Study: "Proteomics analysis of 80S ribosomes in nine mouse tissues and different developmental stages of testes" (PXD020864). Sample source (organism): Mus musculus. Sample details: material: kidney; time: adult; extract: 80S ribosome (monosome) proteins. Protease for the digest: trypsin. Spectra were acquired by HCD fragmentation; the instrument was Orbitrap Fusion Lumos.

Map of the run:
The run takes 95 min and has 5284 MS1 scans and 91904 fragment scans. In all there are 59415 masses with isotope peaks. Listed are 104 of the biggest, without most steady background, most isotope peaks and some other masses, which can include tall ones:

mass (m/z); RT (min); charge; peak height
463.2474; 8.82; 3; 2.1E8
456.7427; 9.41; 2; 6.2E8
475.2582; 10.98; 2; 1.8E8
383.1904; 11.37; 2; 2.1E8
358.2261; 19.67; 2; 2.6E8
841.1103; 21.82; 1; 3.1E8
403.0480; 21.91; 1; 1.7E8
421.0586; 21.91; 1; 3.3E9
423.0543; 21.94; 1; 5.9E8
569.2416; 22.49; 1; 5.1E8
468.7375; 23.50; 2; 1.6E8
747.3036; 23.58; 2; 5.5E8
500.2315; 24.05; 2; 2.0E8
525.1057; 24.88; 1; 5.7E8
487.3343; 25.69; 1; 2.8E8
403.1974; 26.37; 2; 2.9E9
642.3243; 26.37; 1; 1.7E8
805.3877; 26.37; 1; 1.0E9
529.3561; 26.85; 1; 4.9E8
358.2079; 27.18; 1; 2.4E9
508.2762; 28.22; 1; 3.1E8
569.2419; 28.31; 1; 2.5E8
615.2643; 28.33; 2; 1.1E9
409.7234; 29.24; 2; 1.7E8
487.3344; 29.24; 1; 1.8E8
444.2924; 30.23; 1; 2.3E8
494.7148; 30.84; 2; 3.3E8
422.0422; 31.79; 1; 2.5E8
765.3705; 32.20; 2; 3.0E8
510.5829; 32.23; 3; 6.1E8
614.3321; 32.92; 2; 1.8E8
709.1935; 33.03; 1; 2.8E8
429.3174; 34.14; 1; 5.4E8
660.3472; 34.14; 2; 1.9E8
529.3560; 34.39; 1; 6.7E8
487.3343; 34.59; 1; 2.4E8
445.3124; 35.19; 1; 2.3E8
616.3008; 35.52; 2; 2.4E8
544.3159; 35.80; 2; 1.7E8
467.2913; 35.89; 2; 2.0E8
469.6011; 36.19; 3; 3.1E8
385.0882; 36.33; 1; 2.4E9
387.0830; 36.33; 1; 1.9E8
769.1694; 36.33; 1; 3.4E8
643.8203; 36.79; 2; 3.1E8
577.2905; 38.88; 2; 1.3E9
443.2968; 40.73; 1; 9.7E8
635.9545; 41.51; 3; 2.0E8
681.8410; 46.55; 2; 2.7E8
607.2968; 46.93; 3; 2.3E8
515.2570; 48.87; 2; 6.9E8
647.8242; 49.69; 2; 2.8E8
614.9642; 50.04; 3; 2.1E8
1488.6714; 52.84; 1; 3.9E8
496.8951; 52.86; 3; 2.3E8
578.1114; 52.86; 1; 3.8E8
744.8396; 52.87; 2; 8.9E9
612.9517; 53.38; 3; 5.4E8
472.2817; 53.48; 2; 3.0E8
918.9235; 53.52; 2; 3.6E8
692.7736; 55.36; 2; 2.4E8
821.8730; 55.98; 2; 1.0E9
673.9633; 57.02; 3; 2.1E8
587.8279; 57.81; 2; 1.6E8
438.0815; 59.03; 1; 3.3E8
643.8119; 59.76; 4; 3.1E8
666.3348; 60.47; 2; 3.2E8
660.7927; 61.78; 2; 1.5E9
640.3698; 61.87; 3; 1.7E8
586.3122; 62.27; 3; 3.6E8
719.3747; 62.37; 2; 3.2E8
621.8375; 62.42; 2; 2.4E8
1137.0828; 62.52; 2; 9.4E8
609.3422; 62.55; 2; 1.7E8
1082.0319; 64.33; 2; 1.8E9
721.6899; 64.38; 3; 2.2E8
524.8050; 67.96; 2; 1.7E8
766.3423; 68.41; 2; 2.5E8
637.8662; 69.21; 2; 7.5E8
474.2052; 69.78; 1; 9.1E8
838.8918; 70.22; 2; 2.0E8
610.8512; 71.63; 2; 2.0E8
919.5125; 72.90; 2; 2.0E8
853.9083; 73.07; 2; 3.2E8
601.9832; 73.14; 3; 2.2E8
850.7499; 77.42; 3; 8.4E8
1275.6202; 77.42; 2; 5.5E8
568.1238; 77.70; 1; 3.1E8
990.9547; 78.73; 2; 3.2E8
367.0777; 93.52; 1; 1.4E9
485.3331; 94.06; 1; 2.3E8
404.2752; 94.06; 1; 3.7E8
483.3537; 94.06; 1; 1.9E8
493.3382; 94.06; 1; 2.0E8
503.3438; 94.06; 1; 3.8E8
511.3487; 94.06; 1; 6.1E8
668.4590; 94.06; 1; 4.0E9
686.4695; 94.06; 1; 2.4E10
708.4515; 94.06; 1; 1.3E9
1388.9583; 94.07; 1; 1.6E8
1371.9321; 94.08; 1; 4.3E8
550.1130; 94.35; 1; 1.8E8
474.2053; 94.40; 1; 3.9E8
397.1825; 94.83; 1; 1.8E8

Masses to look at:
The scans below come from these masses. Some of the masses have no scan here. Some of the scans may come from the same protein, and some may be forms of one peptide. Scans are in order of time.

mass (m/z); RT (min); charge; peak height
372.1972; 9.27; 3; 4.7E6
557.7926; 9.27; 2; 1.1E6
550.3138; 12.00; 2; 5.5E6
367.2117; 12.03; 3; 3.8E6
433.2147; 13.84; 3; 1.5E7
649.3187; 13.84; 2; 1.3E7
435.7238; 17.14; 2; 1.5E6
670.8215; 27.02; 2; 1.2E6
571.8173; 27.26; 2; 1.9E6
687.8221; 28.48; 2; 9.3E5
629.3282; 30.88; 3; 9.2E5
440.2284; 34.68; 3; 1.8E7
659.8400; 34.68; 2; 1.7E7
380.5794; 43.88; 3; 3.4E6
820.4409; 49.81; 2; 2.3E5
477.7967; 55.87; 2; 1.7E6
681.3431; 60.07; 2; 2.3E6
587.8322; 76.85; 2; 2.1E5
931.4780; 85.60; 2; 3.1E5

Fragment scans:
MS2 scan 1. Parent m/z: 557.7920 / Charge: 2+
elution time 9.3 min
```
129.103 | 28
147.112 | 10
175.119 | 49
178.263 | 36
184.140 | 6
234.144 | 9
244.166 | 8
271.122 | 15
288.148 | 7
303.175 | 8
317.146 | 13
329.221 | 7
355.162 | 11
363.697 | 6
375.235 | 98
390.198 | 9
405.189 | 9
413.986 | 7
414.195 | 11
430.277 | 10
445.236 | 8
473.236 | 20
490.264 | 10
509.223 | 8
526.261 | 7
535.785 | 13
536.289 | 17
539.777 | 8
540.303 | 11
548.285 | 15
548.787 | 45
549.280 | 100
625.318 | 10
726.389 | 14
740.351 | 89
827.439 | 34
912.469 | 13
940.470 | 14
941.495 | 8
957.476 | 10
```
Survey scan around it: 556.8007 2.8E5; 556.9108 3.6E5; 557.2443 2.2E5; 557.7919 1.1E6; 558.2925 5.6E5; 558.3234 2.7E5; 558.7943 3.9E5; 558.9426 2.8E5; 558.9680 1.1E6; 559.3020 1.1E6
Assignments:
175.119	y(1) +R
375.235	y(3) +SL
490.264	y(4) +D
726.389	y(6) +HV
363.697	y(6)++
827.439	y(7) +T
288.148	b(2) +MR
526.261	b(4) +TH
625.318	b(5) +V
740.351	b(6) +D
414.195	b(7)++ +S
940.470	b(8) +L
473.236	y(4)-NH3
271.122	b(2)-NH3
509.223	b(4)-NH3
405.189	b(7)-H2O++
912.469	a(8)
548.787	precursor-H2O++
549.280	precursor-NH3++
Assignment: MRTHVDSLR
Confidence in the match: 99%
From: Apolipoprotein A-I (Apoa1, Q00623)

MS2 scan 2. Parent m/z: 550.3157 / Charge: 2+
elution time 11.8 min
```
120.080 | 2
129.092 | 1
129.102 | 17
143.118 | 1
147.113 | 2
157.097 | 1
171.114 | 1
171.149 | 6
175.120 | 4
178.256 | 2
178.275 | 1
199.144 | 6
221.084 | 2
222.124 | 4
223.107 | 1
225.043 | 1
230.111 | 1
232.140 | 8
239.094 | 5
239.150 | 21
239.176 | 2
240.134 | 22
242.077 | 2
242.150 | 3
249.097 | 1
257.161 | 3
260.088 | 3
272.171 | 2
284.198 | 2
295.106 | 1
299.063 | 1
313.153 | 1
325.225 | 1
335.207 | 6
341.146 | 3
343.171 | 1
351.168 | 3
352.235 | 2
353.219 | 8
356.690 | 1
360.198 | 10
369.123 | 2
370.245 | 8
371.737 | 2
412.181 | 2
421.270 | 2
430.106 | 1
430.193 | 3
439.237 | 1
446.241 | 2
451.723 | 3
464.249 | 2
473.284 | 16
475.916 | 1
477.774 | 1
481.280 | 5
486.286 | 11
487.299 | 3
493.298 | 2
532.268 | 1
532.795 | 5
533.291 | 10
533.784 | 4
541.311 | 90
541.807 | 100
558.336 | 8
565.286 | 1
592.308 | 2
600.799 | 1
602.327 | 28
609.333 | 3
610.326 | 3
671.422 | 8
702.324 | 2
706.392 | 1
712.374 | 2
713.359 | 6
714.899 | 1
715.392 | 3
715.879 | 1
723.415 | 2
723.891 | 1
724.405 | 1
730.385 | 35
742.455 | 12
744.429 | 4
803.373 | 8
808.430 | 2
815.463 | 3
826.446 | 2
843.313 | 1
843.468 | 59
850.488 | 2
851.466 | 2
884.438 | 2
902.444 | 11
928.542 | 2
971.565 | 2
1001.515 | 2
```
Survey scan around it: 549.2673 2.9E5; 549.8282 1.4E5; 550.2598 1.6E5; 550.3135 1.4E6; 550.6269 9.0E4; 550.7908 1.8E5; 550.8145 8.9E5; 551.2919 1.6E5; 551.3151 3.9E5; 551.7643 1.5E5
Assignments:
175.120	y(1) +R
232.140	y(2) +G
360.198	y(3) +Q
473.284	y(4) +L
602.327	y(5) +E
730.385	y(6) +Q
843.468	y(7) +L
971.565	y(8) +K
486.286	y(8)++
257.161	b(2) +QK
370.245	b(3) +L
343.171	y(3)-NH3
712.374	y(6)-H2O
713.359	y(6)-NH3
356.690	y(6)-H2O++
826.446	y(7)-NH3
477.774	y(8)-NH3++
239.150	b(2)-H2O
240.134	b(2)-NH3
352.235	b(3)-H2O
353.219	b(3)-NH3
481.280	b(4)-NH3
609.333	b(5)-H2O
610.326	b(5)-NH3
851.466	b(7)-NH3
541.311	precursor-H2O++
541.807	precursor-NH3++
242.150	int(LQ)
Assignment: QKLQELQGR
Confidence in the match: 99%
From: Apolipoprotein A-I (Apoa1, Q00623)
Probable second peptide in the scan: DGSVAIASKPR [z=2] - b(3) 260.088, y(2) 272.171, b(5) 430.193, y(4) 487.299, y(5) 558.336, y(6) 671.422, y(7) 742.455

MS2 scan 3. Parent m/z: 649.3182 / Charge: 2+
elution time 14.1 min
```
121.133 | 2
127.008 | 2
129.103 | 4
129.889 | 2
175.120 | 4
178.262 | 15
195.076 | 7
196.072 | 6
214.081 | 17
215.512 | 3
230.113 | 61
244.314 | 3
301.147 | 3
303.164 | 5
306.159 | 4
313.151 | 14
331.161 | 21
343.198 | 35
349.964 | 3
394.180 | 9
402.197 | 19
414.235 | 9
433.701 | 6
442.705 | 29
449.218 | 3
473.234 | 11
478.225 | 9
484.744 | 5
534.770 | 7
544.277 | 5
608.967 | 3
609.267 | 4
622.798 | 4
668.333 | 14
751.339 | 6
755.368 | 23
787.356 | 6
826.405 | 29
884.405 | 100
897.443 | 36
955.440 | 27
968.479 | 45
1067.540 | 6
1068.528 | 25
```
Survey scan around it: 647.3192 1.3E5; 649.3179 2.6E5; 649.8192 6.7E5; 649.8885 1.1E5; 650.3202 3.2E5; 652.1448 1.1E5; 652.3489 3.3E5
Assignments:
175.120	y(1) +R
306.159	y(2) +M
787.356	y(6)
394.180	y(6)++
884.405	y(7) +P
442.705	y(7)++
955.440	y(8) +A
478.225	y(8)++
1068.528	y(9) +L
534.770	y(9)++
230.113	b(2) +TQ
343.198	b(3) +L
414.235	b(4) +A
433.701	y(7)-H2O++
Assignment: TQLAPHSEQMR
Confidence in the match: 99%
From: Apolipoprotein A-I (Apoa1, Q00623)

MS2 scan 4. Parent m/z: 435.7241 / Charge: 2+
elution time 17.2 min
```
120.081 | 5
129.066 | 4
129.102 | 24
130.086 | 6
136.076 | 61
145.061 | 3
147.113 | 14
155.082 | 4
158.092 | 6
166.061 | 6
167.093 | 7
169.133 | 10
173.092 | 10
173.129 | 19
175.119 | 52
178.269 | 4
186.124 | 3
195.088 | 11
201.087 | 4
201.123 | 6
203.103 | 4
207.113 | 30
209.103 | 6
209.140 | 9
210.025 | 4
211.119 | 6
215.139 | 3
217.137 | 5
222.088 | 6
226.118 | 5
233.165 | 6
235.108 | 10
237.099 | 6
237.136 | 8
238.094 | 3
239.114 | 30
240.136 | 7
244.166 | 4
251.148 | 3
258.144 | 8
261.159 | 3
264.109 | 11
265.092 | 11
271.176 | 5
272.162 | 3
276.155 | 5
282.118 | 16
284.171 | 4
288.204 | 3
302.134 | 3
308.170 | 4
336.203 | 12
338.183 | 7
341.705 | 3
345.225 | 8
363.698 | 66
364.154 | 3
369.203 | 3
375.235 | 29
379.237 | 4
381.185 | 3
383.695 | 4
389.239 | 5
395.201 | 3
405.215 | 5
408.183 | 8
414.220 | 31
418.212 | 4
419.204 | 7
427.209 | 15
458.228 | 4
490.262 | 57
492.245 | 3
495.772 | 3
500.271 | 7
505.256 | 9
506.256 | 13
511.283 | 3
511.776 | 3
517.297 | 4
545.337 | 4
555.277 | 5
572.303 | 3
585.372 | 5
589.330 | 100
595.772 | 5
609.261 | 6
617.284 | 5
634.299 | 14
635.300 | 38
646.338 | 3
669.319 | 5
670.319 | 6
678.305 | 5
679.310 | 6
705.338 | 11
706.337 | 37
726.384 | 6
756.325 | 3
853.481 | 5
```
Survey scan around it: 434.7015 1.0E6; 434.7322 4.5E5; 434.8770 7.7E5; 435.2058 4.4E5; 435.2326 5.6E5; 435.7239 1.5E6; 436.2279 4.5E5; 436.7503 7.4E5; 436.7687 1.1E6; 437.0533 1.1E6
Relative to scan 1, the neutral mass is about 244.14 Da lighter. Shared peaks include that scan's y(1), y(3), y(4), y(6) and y(6)++. Moved by the same mass: that scan's b(4) to 282.118 (b(2) here), b(5) to 381.185 (b(3) here).
Assignments:
175.119	y(1) +R
288.204	y(2) +L
375.235	y(3) +S
490.262	y(4) +D
589.330	y(5) +V
726.384	y(6) +H
363.698	y(6)++
145.061	b(1) +[+43.0058]-T
282.118	b(2) +H
381.185	b(3) +V
158.092	y(1)-NH3
271.176	y(2)-NH3
572.303	y(5)-NH3
264.109	b(2)-H2O
427.209	precursor-NH3++
302.134	int(VDS)
Assignment: [+43.0058]-THVDSLR
Confidence in the match: 85%
From: Apolipoprotein A-I (Apoa1, Q00623)

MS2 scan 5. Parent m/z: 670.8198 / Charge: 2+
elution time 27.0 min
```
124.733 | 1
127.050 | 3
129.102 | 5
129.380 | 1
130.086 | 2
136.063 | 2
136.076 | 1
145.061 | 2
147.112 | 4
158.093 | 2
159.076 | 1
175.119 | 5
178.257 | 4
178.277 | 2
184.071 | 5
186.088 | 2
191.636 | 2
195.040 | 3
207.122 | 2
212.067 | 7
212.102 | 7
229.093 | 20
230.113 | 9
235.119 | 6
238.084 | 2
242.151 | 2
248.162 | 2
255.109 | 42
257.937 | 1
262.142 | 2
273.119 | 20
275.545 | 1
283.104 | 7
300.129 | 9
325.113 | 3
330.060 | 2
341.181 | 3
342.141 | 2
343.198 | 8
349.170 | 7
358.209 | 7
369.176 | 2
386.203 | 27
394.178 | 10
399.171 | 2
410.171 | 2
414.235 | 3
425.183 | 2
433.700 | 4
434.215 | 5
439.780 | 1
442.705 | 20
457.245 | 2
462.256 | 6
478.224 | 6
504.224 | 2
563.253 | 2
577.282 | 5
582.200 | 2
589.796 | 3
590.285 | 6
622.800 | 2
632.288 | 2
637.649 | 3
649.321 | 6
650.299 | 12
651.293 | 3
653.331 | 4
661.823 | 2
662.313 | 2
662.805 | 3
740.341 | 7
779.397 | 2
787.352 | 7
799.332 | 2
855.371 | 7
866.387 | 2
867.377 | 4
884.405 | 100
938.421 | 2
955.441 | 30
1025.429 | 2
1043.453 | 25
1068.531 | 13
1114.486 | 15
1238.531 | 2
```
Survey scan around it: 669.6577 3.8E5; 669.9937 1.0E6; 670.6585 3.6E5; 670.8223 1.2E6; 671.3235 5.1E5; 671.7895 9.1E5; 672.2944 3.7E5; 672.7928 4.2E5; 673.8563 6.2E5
Compared with scan 3, the neutral mass is about 43.00 Da heavier. The peaks in common include that scan's y(1), y(6), y(6)++, y(7), y(7)++, y(8), y(8)++ and y(9). Shifted by that mass: scan 3's b(2) to 273.119, b(3) to 386.203, b(4) to 457.245.
Assignments:
175.119	y(1) +R
434.215	y(3) +QM
650.299	y(5) +SE
787.352	y(6) +H
394.178	y(6)++
884.405	y(7) +P
442.705	y(7)++
955.441	y(8) +A
478.224	y(8)++
1068.531	y(9) +L
145.061	b(1) +[+43.0058]-T
273.119	b(2) +Q
386.203	b(3) +L
457.245	b(4) +A
158.093	y(1)-NH3
632.288	y(5)-H2O
866.387	y(7)-H2O
867.377	y(7)-NH3
433.700	y(7)-H2O++
938.421	y(8)-NH3
590.285	y(10)-NH3++
255.109	b(2)-H2O
369.176	b(3)-NH3
358.209	a(3)
661.823	precursor-H2O++
662.313	precursor-NH3++
207.122	int(PH-CO)
235.119	int(PH)
242.151	int(QL)
Assignment: [+43.0058]-TQLAPHSEQMR
Confidence in the match: 90%
From: Apolipoprotein A-I (Apoa1, Q00623)

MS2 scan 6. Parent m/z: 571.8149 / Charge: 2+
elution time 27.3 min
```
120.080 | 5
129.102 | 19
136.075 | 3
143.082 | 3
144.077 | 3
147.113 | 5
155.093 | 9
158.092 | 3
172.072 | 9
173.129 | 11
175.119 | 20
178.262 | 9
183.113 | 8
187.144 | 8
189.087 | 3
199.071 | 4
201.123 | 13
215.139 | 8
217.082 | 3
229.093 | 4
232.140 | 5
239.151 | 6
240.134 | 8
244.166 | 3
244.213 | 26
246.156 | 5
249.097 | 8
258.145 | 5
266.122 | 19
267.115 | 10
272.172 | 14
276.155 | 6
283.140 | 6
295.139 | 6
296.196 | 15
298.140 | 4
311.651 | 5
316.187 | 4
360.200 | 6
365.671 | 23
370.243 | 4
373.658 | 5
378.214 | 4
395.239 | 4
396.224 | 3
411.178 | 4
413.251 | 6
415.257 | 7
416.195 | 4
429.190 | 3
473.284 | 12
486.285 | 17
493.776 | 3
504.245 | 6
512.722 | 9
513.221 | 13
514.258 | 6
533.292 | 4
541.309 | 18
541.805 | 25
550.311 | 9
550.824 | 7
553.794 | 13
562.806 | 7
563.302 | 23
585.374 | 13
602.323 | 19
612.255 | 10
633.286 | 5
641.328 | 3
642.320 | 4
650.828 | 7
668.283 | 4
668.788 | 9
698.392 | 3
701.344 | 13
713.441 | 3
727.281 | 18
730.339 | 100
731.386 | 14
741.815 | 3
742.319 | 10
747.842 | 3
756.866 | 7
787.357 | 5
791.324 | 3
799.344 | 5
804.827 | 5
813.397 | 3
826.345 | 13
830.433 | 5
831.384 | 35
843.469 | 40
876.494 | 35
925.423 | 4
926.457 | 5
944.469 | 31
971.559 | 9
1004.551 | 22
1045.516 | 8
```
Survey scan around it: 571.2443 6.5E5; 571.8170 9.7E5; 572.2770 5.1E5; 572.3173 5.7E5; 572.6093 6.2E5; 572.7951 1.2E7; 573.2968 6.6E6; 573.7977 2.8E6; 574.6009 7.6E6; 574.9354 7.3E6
Relative to scan 2, the neutral mass is about 43.00 Da heavier. The peaks in common include scan 2's y(1), y(2), y(3), y(4), y(5), y(7), y(8) and y(8)++. Moved by the same mass: that scan's b(3) to 413.251.
Assignments:
175.119	y(1) +R
232.140	y(2) +G
360.200	y(3) +Q
473.284	y(4) +L
602.323	y(5) +E
843.469	y(7) +LQ
971.559	y(8) +K
486.285	y(8)++
172.072	b(1) +[+43.0058]-Q
413.251	b(3) +KL
541.309	b(4) +Q
158.092	y(1)-NH3
283.140	b(2)-NH3
395.239	b(3)-H2O
396.224	b(3)-NH3
144.077	a(1)
272.172	a(2)
562.806	precursor-H2O++
563.302	precursor-NH3++
370.243	int(KLQ)
Assignment: [+43.0058]-QKLQELQGR
Confidence in the match: 90%
From: Apolipoprotein A-I (Apoa1, Q00623)

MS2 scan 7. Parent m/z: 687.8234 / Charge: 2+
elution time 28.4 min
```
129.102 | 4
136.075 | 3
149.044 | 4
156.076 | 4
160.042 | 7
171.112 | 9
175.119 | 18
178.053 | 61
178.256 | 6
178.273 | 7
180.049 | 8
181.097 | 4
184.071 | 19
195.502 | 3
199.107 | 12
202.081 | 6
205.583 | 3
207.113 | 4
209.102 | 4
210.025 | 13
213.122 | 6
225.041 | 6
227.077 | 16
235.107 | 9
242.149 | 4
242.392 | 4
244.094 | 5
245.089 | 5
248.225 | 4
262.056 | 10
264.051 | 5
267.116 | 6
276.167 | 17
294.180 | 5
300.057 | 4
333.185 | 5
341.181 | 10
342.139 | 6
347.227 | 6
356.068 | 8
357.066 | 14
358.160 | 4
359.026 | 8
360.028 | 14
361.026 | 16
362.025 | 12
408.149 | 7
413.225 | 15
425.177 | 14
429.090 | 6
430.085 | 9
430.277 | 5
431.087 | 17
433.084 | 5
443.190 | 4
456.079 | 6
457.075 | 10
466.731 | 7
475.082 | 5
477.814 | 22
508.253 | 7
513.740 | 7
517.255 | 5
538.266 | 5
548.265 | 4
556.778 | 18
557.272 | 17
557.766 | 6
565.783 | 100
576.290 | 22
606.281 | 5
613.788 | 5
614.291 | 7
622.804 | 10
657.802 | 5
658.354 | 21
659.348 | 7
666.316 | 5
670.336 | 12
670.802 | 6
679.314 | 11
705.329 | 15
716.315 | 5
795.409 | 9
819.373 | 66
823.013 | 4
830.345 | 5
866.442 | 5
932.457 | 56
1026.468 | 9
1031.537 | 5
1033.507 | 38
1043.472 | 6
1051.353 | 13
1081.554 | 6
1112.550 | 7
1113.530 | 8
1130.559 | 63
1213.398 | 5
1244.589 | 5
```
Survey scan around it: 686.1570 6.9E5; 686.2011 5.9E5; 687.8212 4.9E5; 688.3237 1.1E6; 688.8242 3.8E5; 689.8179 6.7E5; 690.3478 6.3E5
Assignments:
175.119	y(1) +R
276.167	y(2) +T
413.225	y(3) +H
576.290	y(4) +Y
705.329	y(5) +E
819.373	y(6) +N
932.457	y(7) +L
466.731	y(7)++
1033.507	y(8) +T
517.255	y(8)++
1130.559	y(9) +P
565.783	y(9)++
1244.589	y(10) +N
622.804	y(10)++
245.089	b(2) +[+43.0058]-SN
342.139	b(3) +P
443.190	b(4) +T
508.253	y(8)-H2O++
1112.550	y(9)-H2O
1113.530	y(9)-NH3
556.778	y(9)-H2O++
557.272	y(9)-NH3++
614.291	y(10)-NH3++
227.077	b(2)-H2O
425.177	b(4)-H2O
538.266	b(5)-H2O
679.314	precursor-NH3++
171.112	int(PT-CO)
181.097	int(PT-H2O)
199.107	int(PT)
244.094	int(NE)
136.075	immonium Y
Assignment: [+43.0058]-SNPTLNEYHTR
Confidence in the match: 85%
From: Apolipoprotein A-I (Apoa1, Q00623)

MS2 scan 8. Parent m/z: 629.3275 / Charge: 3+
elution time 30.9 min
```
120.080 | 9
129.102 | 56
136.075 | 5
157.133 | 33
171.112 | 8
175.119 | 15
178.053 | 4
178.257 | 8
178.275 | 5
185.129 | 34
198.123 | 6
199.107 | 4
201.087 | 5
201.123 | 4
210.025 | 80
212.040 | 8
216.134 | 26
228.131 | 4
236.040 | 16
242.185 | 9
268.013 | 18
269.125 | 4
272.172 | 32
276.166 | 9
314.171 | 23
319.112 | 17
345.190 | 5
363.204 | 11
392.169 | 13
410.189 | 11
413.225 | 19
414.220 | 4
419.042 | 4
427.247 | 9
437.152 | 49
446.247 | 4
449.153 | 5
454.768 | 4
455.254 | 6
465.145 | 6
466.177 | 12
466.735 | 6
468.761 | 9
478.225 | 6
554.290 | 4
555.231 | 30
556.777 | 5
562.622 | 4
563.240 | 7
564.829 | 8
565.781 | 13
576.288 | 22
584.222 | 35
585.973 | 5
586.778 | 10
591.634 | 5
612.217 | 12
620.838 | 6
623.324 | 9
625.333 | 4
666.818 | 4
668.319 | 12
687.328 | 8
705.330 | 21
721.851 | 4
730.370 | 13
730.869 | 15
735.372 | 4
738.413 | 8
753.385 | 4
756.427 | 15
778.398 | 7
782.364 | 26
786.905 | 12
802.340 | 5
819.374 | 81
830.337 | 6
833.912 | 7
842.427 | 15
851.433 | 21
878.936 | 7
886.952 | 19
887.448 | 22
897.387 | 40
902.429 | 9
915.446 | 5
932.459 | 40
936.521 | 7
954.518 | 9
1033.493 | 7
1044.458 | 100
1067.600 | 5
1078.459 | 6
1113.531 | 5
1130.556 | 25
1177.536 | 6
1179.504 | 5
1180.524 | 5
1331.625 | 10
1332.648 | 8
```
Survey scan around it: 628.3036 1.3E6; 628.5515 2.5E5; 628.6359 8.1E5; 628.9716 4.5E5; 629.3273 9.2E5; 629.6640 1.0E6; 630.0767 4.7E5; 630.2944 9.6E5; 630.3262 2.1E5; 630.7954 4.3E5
Relative to scan 7, the neutral mass is about 511.33 Da heavier. The peaks in common include that scan's y(4), y(5), y(6), y(7), y(7)++, y(8), y(9) and y(9)++. Shifted by that mass: scan 7's b(2) to 756.427 (b(7) here), b(4) to 954.518 (b(9) here).
Assignments:
175.119	y(1) +R
276.166	y(2) +T
413.225	y(3) +H
576.288	y(4) +Y
705.330	y(5) +E
819.374	y(6) +N
410.189	y(6)++
932.459	y(7) +L
466.735	y(7)++
1033.493	y(8) +T
1130.556	y(9) +P
565.781	y(9)++
1331.625	y(11) +SN
730.370	y(12)++ +K
786.905	y(13)++ +L
851.433	y(14)++ +E
886.952	y(15)++ +A
591.634	y(15)+++
185.129	b(2) +LA
314.171	b(3) +E
756.427	b(7)
427.247	b(8)++ +P
954.518	b(9) +T
1067.600	b(10) +L
687.328	y(5)-H2O
802.340	y(6)-NH3
915.446	y(7)-NH3
1113.531	y(9)-NH3
556.777	y(9)-H2O++
721.851	y(12)-NH3++
778.398	y(13)-NH3++
842.427	y(14)-H2O++
738.413	b(7)-H2O
936.521	b(9)-H2O
468.761	b(9)-H2O++
157.133	a(2)
623.324	precursor-H2O+++
136.075	immonium Y
730.869	y(12)++ isotope
887.448	y(15)++ isotope
Assignment: LAELKSNPTLNEYHTR
Confidence in the match: 99%
From: Apolipoprotein A-I (Apoa1, Q00623)

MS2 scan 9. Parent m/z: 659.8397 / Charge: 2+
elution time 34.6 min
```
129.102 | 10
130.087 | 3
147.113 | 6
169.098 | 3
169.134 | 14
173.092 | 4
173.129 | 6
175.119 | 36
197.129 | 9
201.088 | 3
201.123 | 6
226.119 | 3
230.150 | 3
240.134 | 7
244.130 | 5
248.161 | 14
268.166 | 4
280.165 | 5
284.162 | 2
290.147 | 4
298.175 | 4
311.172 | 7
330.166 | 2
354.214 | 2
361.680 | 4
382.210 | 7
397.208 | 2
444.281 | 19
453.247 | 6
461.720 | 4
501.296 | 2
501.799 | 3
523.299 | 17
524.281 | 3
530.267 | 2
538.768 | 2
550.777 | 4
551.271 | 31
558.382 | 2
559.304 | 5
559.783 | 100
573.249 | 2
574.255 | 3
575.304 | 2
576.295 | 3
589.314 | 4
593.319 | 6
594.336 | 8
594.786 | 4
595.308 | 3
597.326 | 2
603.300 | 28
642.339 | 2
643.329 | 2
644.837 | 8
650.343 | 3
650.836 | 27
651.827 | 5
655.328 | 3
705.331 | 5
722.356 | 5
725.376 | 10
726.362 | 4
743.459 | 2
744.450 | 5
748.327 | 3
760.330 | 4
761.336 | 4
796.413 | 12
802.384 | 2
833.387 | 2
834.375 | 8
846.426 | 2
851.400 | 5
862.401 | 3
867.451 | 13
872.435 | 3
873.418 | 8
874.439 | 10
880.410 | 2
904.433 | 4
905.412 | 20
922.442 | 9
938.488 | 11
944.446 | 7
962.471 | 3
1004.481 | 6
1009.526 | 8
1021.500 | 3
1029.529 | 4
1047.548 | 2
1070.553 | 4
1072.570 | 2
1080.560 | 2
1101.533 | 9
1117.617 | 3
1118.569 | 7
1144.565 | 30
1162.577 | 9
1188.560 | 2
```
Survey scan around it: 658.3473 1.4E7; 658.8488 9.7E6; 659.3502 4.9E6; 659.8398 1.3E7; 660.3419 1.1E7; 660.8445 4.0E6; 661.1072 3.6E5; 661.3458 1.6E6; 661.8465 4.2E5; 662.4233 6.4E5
Assignments:
175.119	y(1) +R
290.147	y(2) +D
593.319	y(4) +FR
722.356	y(5) +E
361.680	y(5)++
851.400	y(6) +E
922.442	y(7) +A
461.720	y(7)++
1021.500	y(8) +V
1118.569	y(9) +P
559.783	y(9)++
603.300	y(10)++ +S
201.123	b(2) +LS
298.175	b(3) +P
597.326	b(6) +VAE
726.362	b(7) +E
873.418	b(8) +F
1029.529	b(9) +R
1144.565	b(10) +D
575.304	y(4)-H2O
576.295	y(4)-NH3
705.331	y(5)-NH3
833.387	y(6)-H2O
834.375	y(6)-NH3
904.433	y(7)-H2O
905.412	y(7)-NH3
1004.481	y(8)-NH3
1101.533	y(9)-NH3
550.777	y(9)-H2O++
551.271	y(9)-NH3++
1188.560	y(10)-NH3
594.786	y(10)-NH3++
280.165	b(3)-H2O
173.129	a(2)
650.836	precursor-H2O++
169.134	int(PV-CO)
173.092	int(AE-CO)
197.129	int(PV)
201.088	int(AE)
268.166	int(PVA)
284.162	int(SPV)
397.208	int(PVAE)
Assignment: LSPVAEEFRDR
Confidence in the match: 99%
From: Apolipoprotein A-I (Apoa1, Q00623)
Probable second peptide in the scan: AAPAAAAAMAPPGPR [z=2] - b(3) 240.134, b(4) 311.172, b(5) 382.210, b(6) 453.247, y(5) 523.299, b(7) 524.281, y(6) 594.336, y(7) 725.376, y(8) 796.413, y(9) 867.451, y(10) 938.488, y(11) 1009.526, y(12) 1080.560

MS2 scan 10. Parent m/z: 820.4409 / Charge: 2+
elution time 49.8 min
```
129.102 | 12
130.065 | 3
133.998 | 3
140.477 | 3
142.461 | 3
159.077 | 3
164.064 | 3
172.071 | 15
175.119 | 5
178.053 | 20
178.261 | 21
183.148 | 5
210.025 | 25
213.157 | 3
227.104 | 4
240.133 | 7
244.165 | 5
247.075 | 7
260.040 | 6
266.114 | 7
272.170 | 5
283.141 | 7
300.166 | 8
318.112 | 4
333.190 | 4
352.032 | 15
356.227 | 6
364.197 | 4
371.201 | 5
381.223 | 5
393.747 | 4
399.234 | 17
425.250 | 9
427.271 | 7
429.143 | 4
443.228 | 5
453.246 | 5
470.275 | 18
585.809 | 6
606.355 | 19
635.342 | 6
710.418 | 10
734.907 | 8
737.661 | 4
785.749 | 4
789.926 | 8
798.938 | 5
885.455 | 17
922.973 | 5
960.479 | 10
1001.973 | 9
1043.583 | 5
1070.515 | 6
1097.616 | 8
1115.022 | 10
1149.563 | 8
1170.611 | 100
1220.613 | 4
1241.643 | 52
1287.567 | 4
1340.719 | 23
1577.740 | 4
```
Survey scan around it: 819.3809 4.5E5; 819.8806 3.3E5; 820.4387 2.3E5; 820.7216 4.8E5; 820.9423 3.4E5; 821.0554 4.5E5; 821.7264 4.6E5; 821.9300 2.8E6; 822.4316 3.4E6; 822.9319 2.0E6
Assignments:
175.119	y(1) +R
333.190	y(3) +SA
960.479	y(9)
1170.611	y(11) +PL
585.809	y(11)++
1241.643	y(12) +A
1340.719	y(13) +V
734.907	y(14)++ +K
172.071	b(1) +[+43.0058]-Q
300.166	b(2) +K
399.234	b(3) +V
470.275	b(4) +A
885.455	y(8)-H2O
443.228	y(8)-H2O++
283.141	b(2)-NH3
381.223	b(3)-H2O
453.246	b(4)-NH3
272.170	a(2)
159.077	int(SA)
Assignment: [+43.0058]-QKVAPLGAELQESAR
Confidence in the match: 90%
From: Apolipoprotein A-I (Apoa1, Q00623)

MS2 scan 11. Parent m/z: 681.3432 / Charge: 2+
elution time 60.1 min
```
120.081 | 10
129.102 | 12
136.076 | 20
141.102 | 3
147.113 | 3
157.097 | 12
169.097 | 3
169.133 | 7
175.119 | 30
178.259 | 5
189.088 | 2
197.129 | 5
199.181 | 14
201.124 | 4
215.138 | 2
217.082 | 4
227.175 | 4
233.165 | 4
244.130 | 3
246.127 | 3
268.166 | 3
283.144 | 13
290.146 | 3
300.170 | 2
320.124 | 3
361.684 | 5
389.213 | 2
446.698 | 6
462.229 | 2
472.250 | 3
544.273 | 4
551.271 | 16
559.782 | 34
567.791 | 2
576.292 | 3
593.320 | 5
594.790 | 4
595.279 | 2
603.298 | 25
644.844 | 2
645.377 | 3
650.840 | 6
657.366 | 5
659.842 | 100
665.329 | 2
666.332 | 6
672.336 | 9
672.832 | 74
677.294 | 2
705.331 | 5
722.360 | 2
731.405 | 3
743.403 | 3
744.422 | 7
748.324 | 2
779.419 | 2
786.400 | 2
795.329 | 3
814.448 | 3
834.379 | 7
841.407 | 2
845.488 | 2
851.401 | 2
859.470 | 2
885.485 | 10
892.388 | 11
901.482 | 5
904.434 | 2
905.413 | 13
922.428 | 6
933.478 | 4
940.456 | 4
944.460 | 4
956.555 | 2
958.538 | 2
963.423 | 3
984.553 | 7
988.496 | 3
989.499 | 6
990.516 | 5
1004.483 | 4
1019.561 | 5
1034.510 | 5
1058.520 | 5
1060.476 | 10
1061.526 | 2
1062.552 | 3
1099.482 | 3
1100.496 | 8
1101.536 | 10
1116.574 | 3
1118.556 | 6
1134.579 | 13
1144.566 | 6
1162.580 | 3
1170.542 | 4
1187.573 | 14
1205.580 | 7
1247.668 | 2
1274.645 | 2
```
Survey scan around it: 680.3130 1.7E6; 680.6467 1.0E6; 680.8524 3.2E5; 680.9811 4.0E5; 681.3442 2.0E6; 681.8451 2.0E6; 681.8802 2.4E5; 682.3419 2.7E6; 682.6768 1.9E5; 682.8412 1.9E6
Against scan 9, this peptide measures about 43.01 Da heavier. Shared peaks include that scan's y(4), y(5), y(5)++, y(6), y(7), y(9), y(9)++ and y(10)++. Shifted by that mass: scan 9's b(2) to 244.130, b(10) to 1187.573.
Assignments:
175.119	y(1) +R
290.146	y(2) +D
593.320	y(4) +FR
722.360	y(5) +E
361.684	y(5)++
851.401	y(6) +E
922.428	y(7) +A
1118.556	y(9) +PV
559.782	y(9)++
1205.580	y(10) +S
603.298	y(10)++
157.097	b(1) +[+43.0058]-L
244.130	b(2) +S
1187.573	b(10)
576.292	y(4)-NH3
705.331	y(5)-NH3
834.379	y(6)-NH3
904.434	y(7)-H2O
905.413	y(7)-NH3
1004.483	y(8)-NH3
1101.536	y(9)-NH3
551.271	y(9)-NH3++
594.790	y(10)-NH3++
1170.542	b(10)-NH3
129.102	a(1)
672.336	precursor-H2O++
672.832	precursor-NH3++
169.133	int(PV-CO)
197.129	int(PV)
268.166	int(PVA)
120.081	immonium F
Assignment: [+43.0058]-LSPVAEEFRDR
Confidence in the match: 85%
From: Apolipoprotein A-I (Apoa1, Q00623)

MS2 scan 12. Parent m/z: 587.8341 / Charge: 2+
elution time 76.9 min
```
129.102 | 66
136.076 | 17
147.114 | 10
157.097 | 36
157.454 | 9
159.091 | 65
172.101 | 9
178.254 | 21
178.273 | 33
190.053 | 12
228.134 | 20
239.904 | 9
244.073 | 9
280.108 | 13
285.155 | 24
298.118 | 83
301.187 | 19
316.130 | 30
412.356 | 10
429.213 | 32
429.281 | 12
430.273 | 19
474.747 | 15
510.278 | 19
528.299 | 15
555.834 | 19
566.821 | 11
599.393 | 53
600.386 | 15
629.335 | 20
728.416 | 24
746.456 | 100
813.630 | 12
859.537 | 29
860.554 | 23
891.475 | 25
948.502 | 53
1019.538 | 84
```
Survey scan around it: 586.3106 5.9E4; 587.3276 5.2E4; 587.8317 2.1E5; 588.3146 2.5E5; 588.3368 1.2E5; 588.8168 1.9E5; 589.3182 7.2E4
Assignments:
147.114	y(1) +K
301.187	y(3) +GP
429.281	y(4) +K
599.393	y(6) +GI
746.456	y(7) +F
859.537	y(8) +L
430.273	y(8)++
316.130	b(2) +[+42.0106]-SW
429.213	b(3) +L
129.102	y(1)-H2O
298.118	b(2)-H2O
159.091	immonium W
Assignment: [+42.0106]-SWLFGIKGPK
Confidence in the match: 99%
From: ATPase family AAA domain-containing protein 3A (Atad3a, Q925I1)

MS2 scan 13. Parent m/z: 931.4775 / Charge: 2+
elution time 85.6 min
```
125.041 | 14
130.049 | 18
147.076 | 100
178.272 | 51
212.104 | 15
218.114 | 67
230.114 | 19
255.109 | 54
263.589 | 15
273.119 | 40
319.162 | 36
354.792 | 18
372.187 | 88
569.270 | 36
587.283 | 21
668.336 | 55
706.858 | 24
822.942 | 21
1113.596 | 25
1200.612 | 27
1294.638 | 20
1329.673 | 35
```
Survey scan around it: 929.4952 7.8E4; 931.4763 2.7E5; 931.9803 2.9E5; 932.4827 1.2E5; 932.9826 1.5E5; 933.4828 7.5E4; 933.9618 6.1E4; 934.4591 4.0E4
Assignments:
147.076	y(1) +Q
218.114	y(2) +A
319.162	y(3) +T
273.119	b(2) +[+43.0058]-TQ
372.187	b(3) +V
587.283	b(5) +QS
1113.596	b(10)
1200.612	b(11) +S
1329.673	b(12) +E
130.049	y(1)-NH3
255.109	b(2)-H2O
569.270	b(5)-H2O
668.336	b(6)-H2O
706.858	b(13)-H2O++
Assignment: [+43.0058]-TQVQSVIDKASETLTAQ
Confidence in the match: 90%
From: Apolipoprotein A-I (Apoa1, Q00623)

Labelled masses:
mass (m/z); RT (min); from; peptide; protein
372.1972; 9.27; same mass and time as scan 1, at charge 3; MRTHVDSLR; Apoa1
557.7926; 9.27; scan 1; MRTHVDSLR; Apoa1
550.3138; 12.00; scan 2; QKLQELQGR; Apoa1
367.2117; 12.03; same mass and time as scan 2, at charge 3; QKLQELQGR; Apoa1
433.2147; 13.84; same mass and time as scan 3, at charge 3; TQLAPHSEQMR; Apoa1
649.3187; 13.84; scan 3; TQLAPHSEQMR; Apoa1
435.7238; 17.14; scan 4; [+43.0058]-THVDSLR; Apoa1
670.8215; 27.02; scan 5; [+43.0058]-TQLAPHSEQMR; Apoa1
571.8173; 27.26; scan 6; [+43.0058]-QKLQELQGR; Apoa1
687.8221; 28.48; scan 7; [+43.0058]-SNPTLNEYHTR; Apoa1
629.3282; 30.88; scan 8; LAELKSNPTLNEYHTR; Apoa1
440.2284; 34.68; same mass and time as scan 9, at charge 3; LSPVAEEFRDR; Apoa1
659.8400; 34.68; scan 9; LSPVAEEFRDR; Apoa1
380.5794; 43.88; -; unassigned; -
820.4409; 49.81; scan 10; [+43.0058]-QKVAPLGAELQESAR; Apoa1
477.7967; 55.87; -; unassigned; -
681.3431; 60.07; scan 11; [+43.0058]-LSPVAEEFRDR; Apoa1
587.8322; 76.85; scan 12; [+42.0106]-SWLFGIKGPK; Atad3a
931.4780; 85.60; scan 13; [+43.0058]-TQVQSVIDKASETLTAQ; Apoa1

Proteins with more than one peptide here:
- Scans 1, 2, 3, 4, 5, 6, 7, 8, 9, 10, 11 and 13: 9 peptides of Apolipoprotein A-I (Apoa1, Q00623). These scans cover residues 140-194, 201-216 and 248-264 of its 264 residues.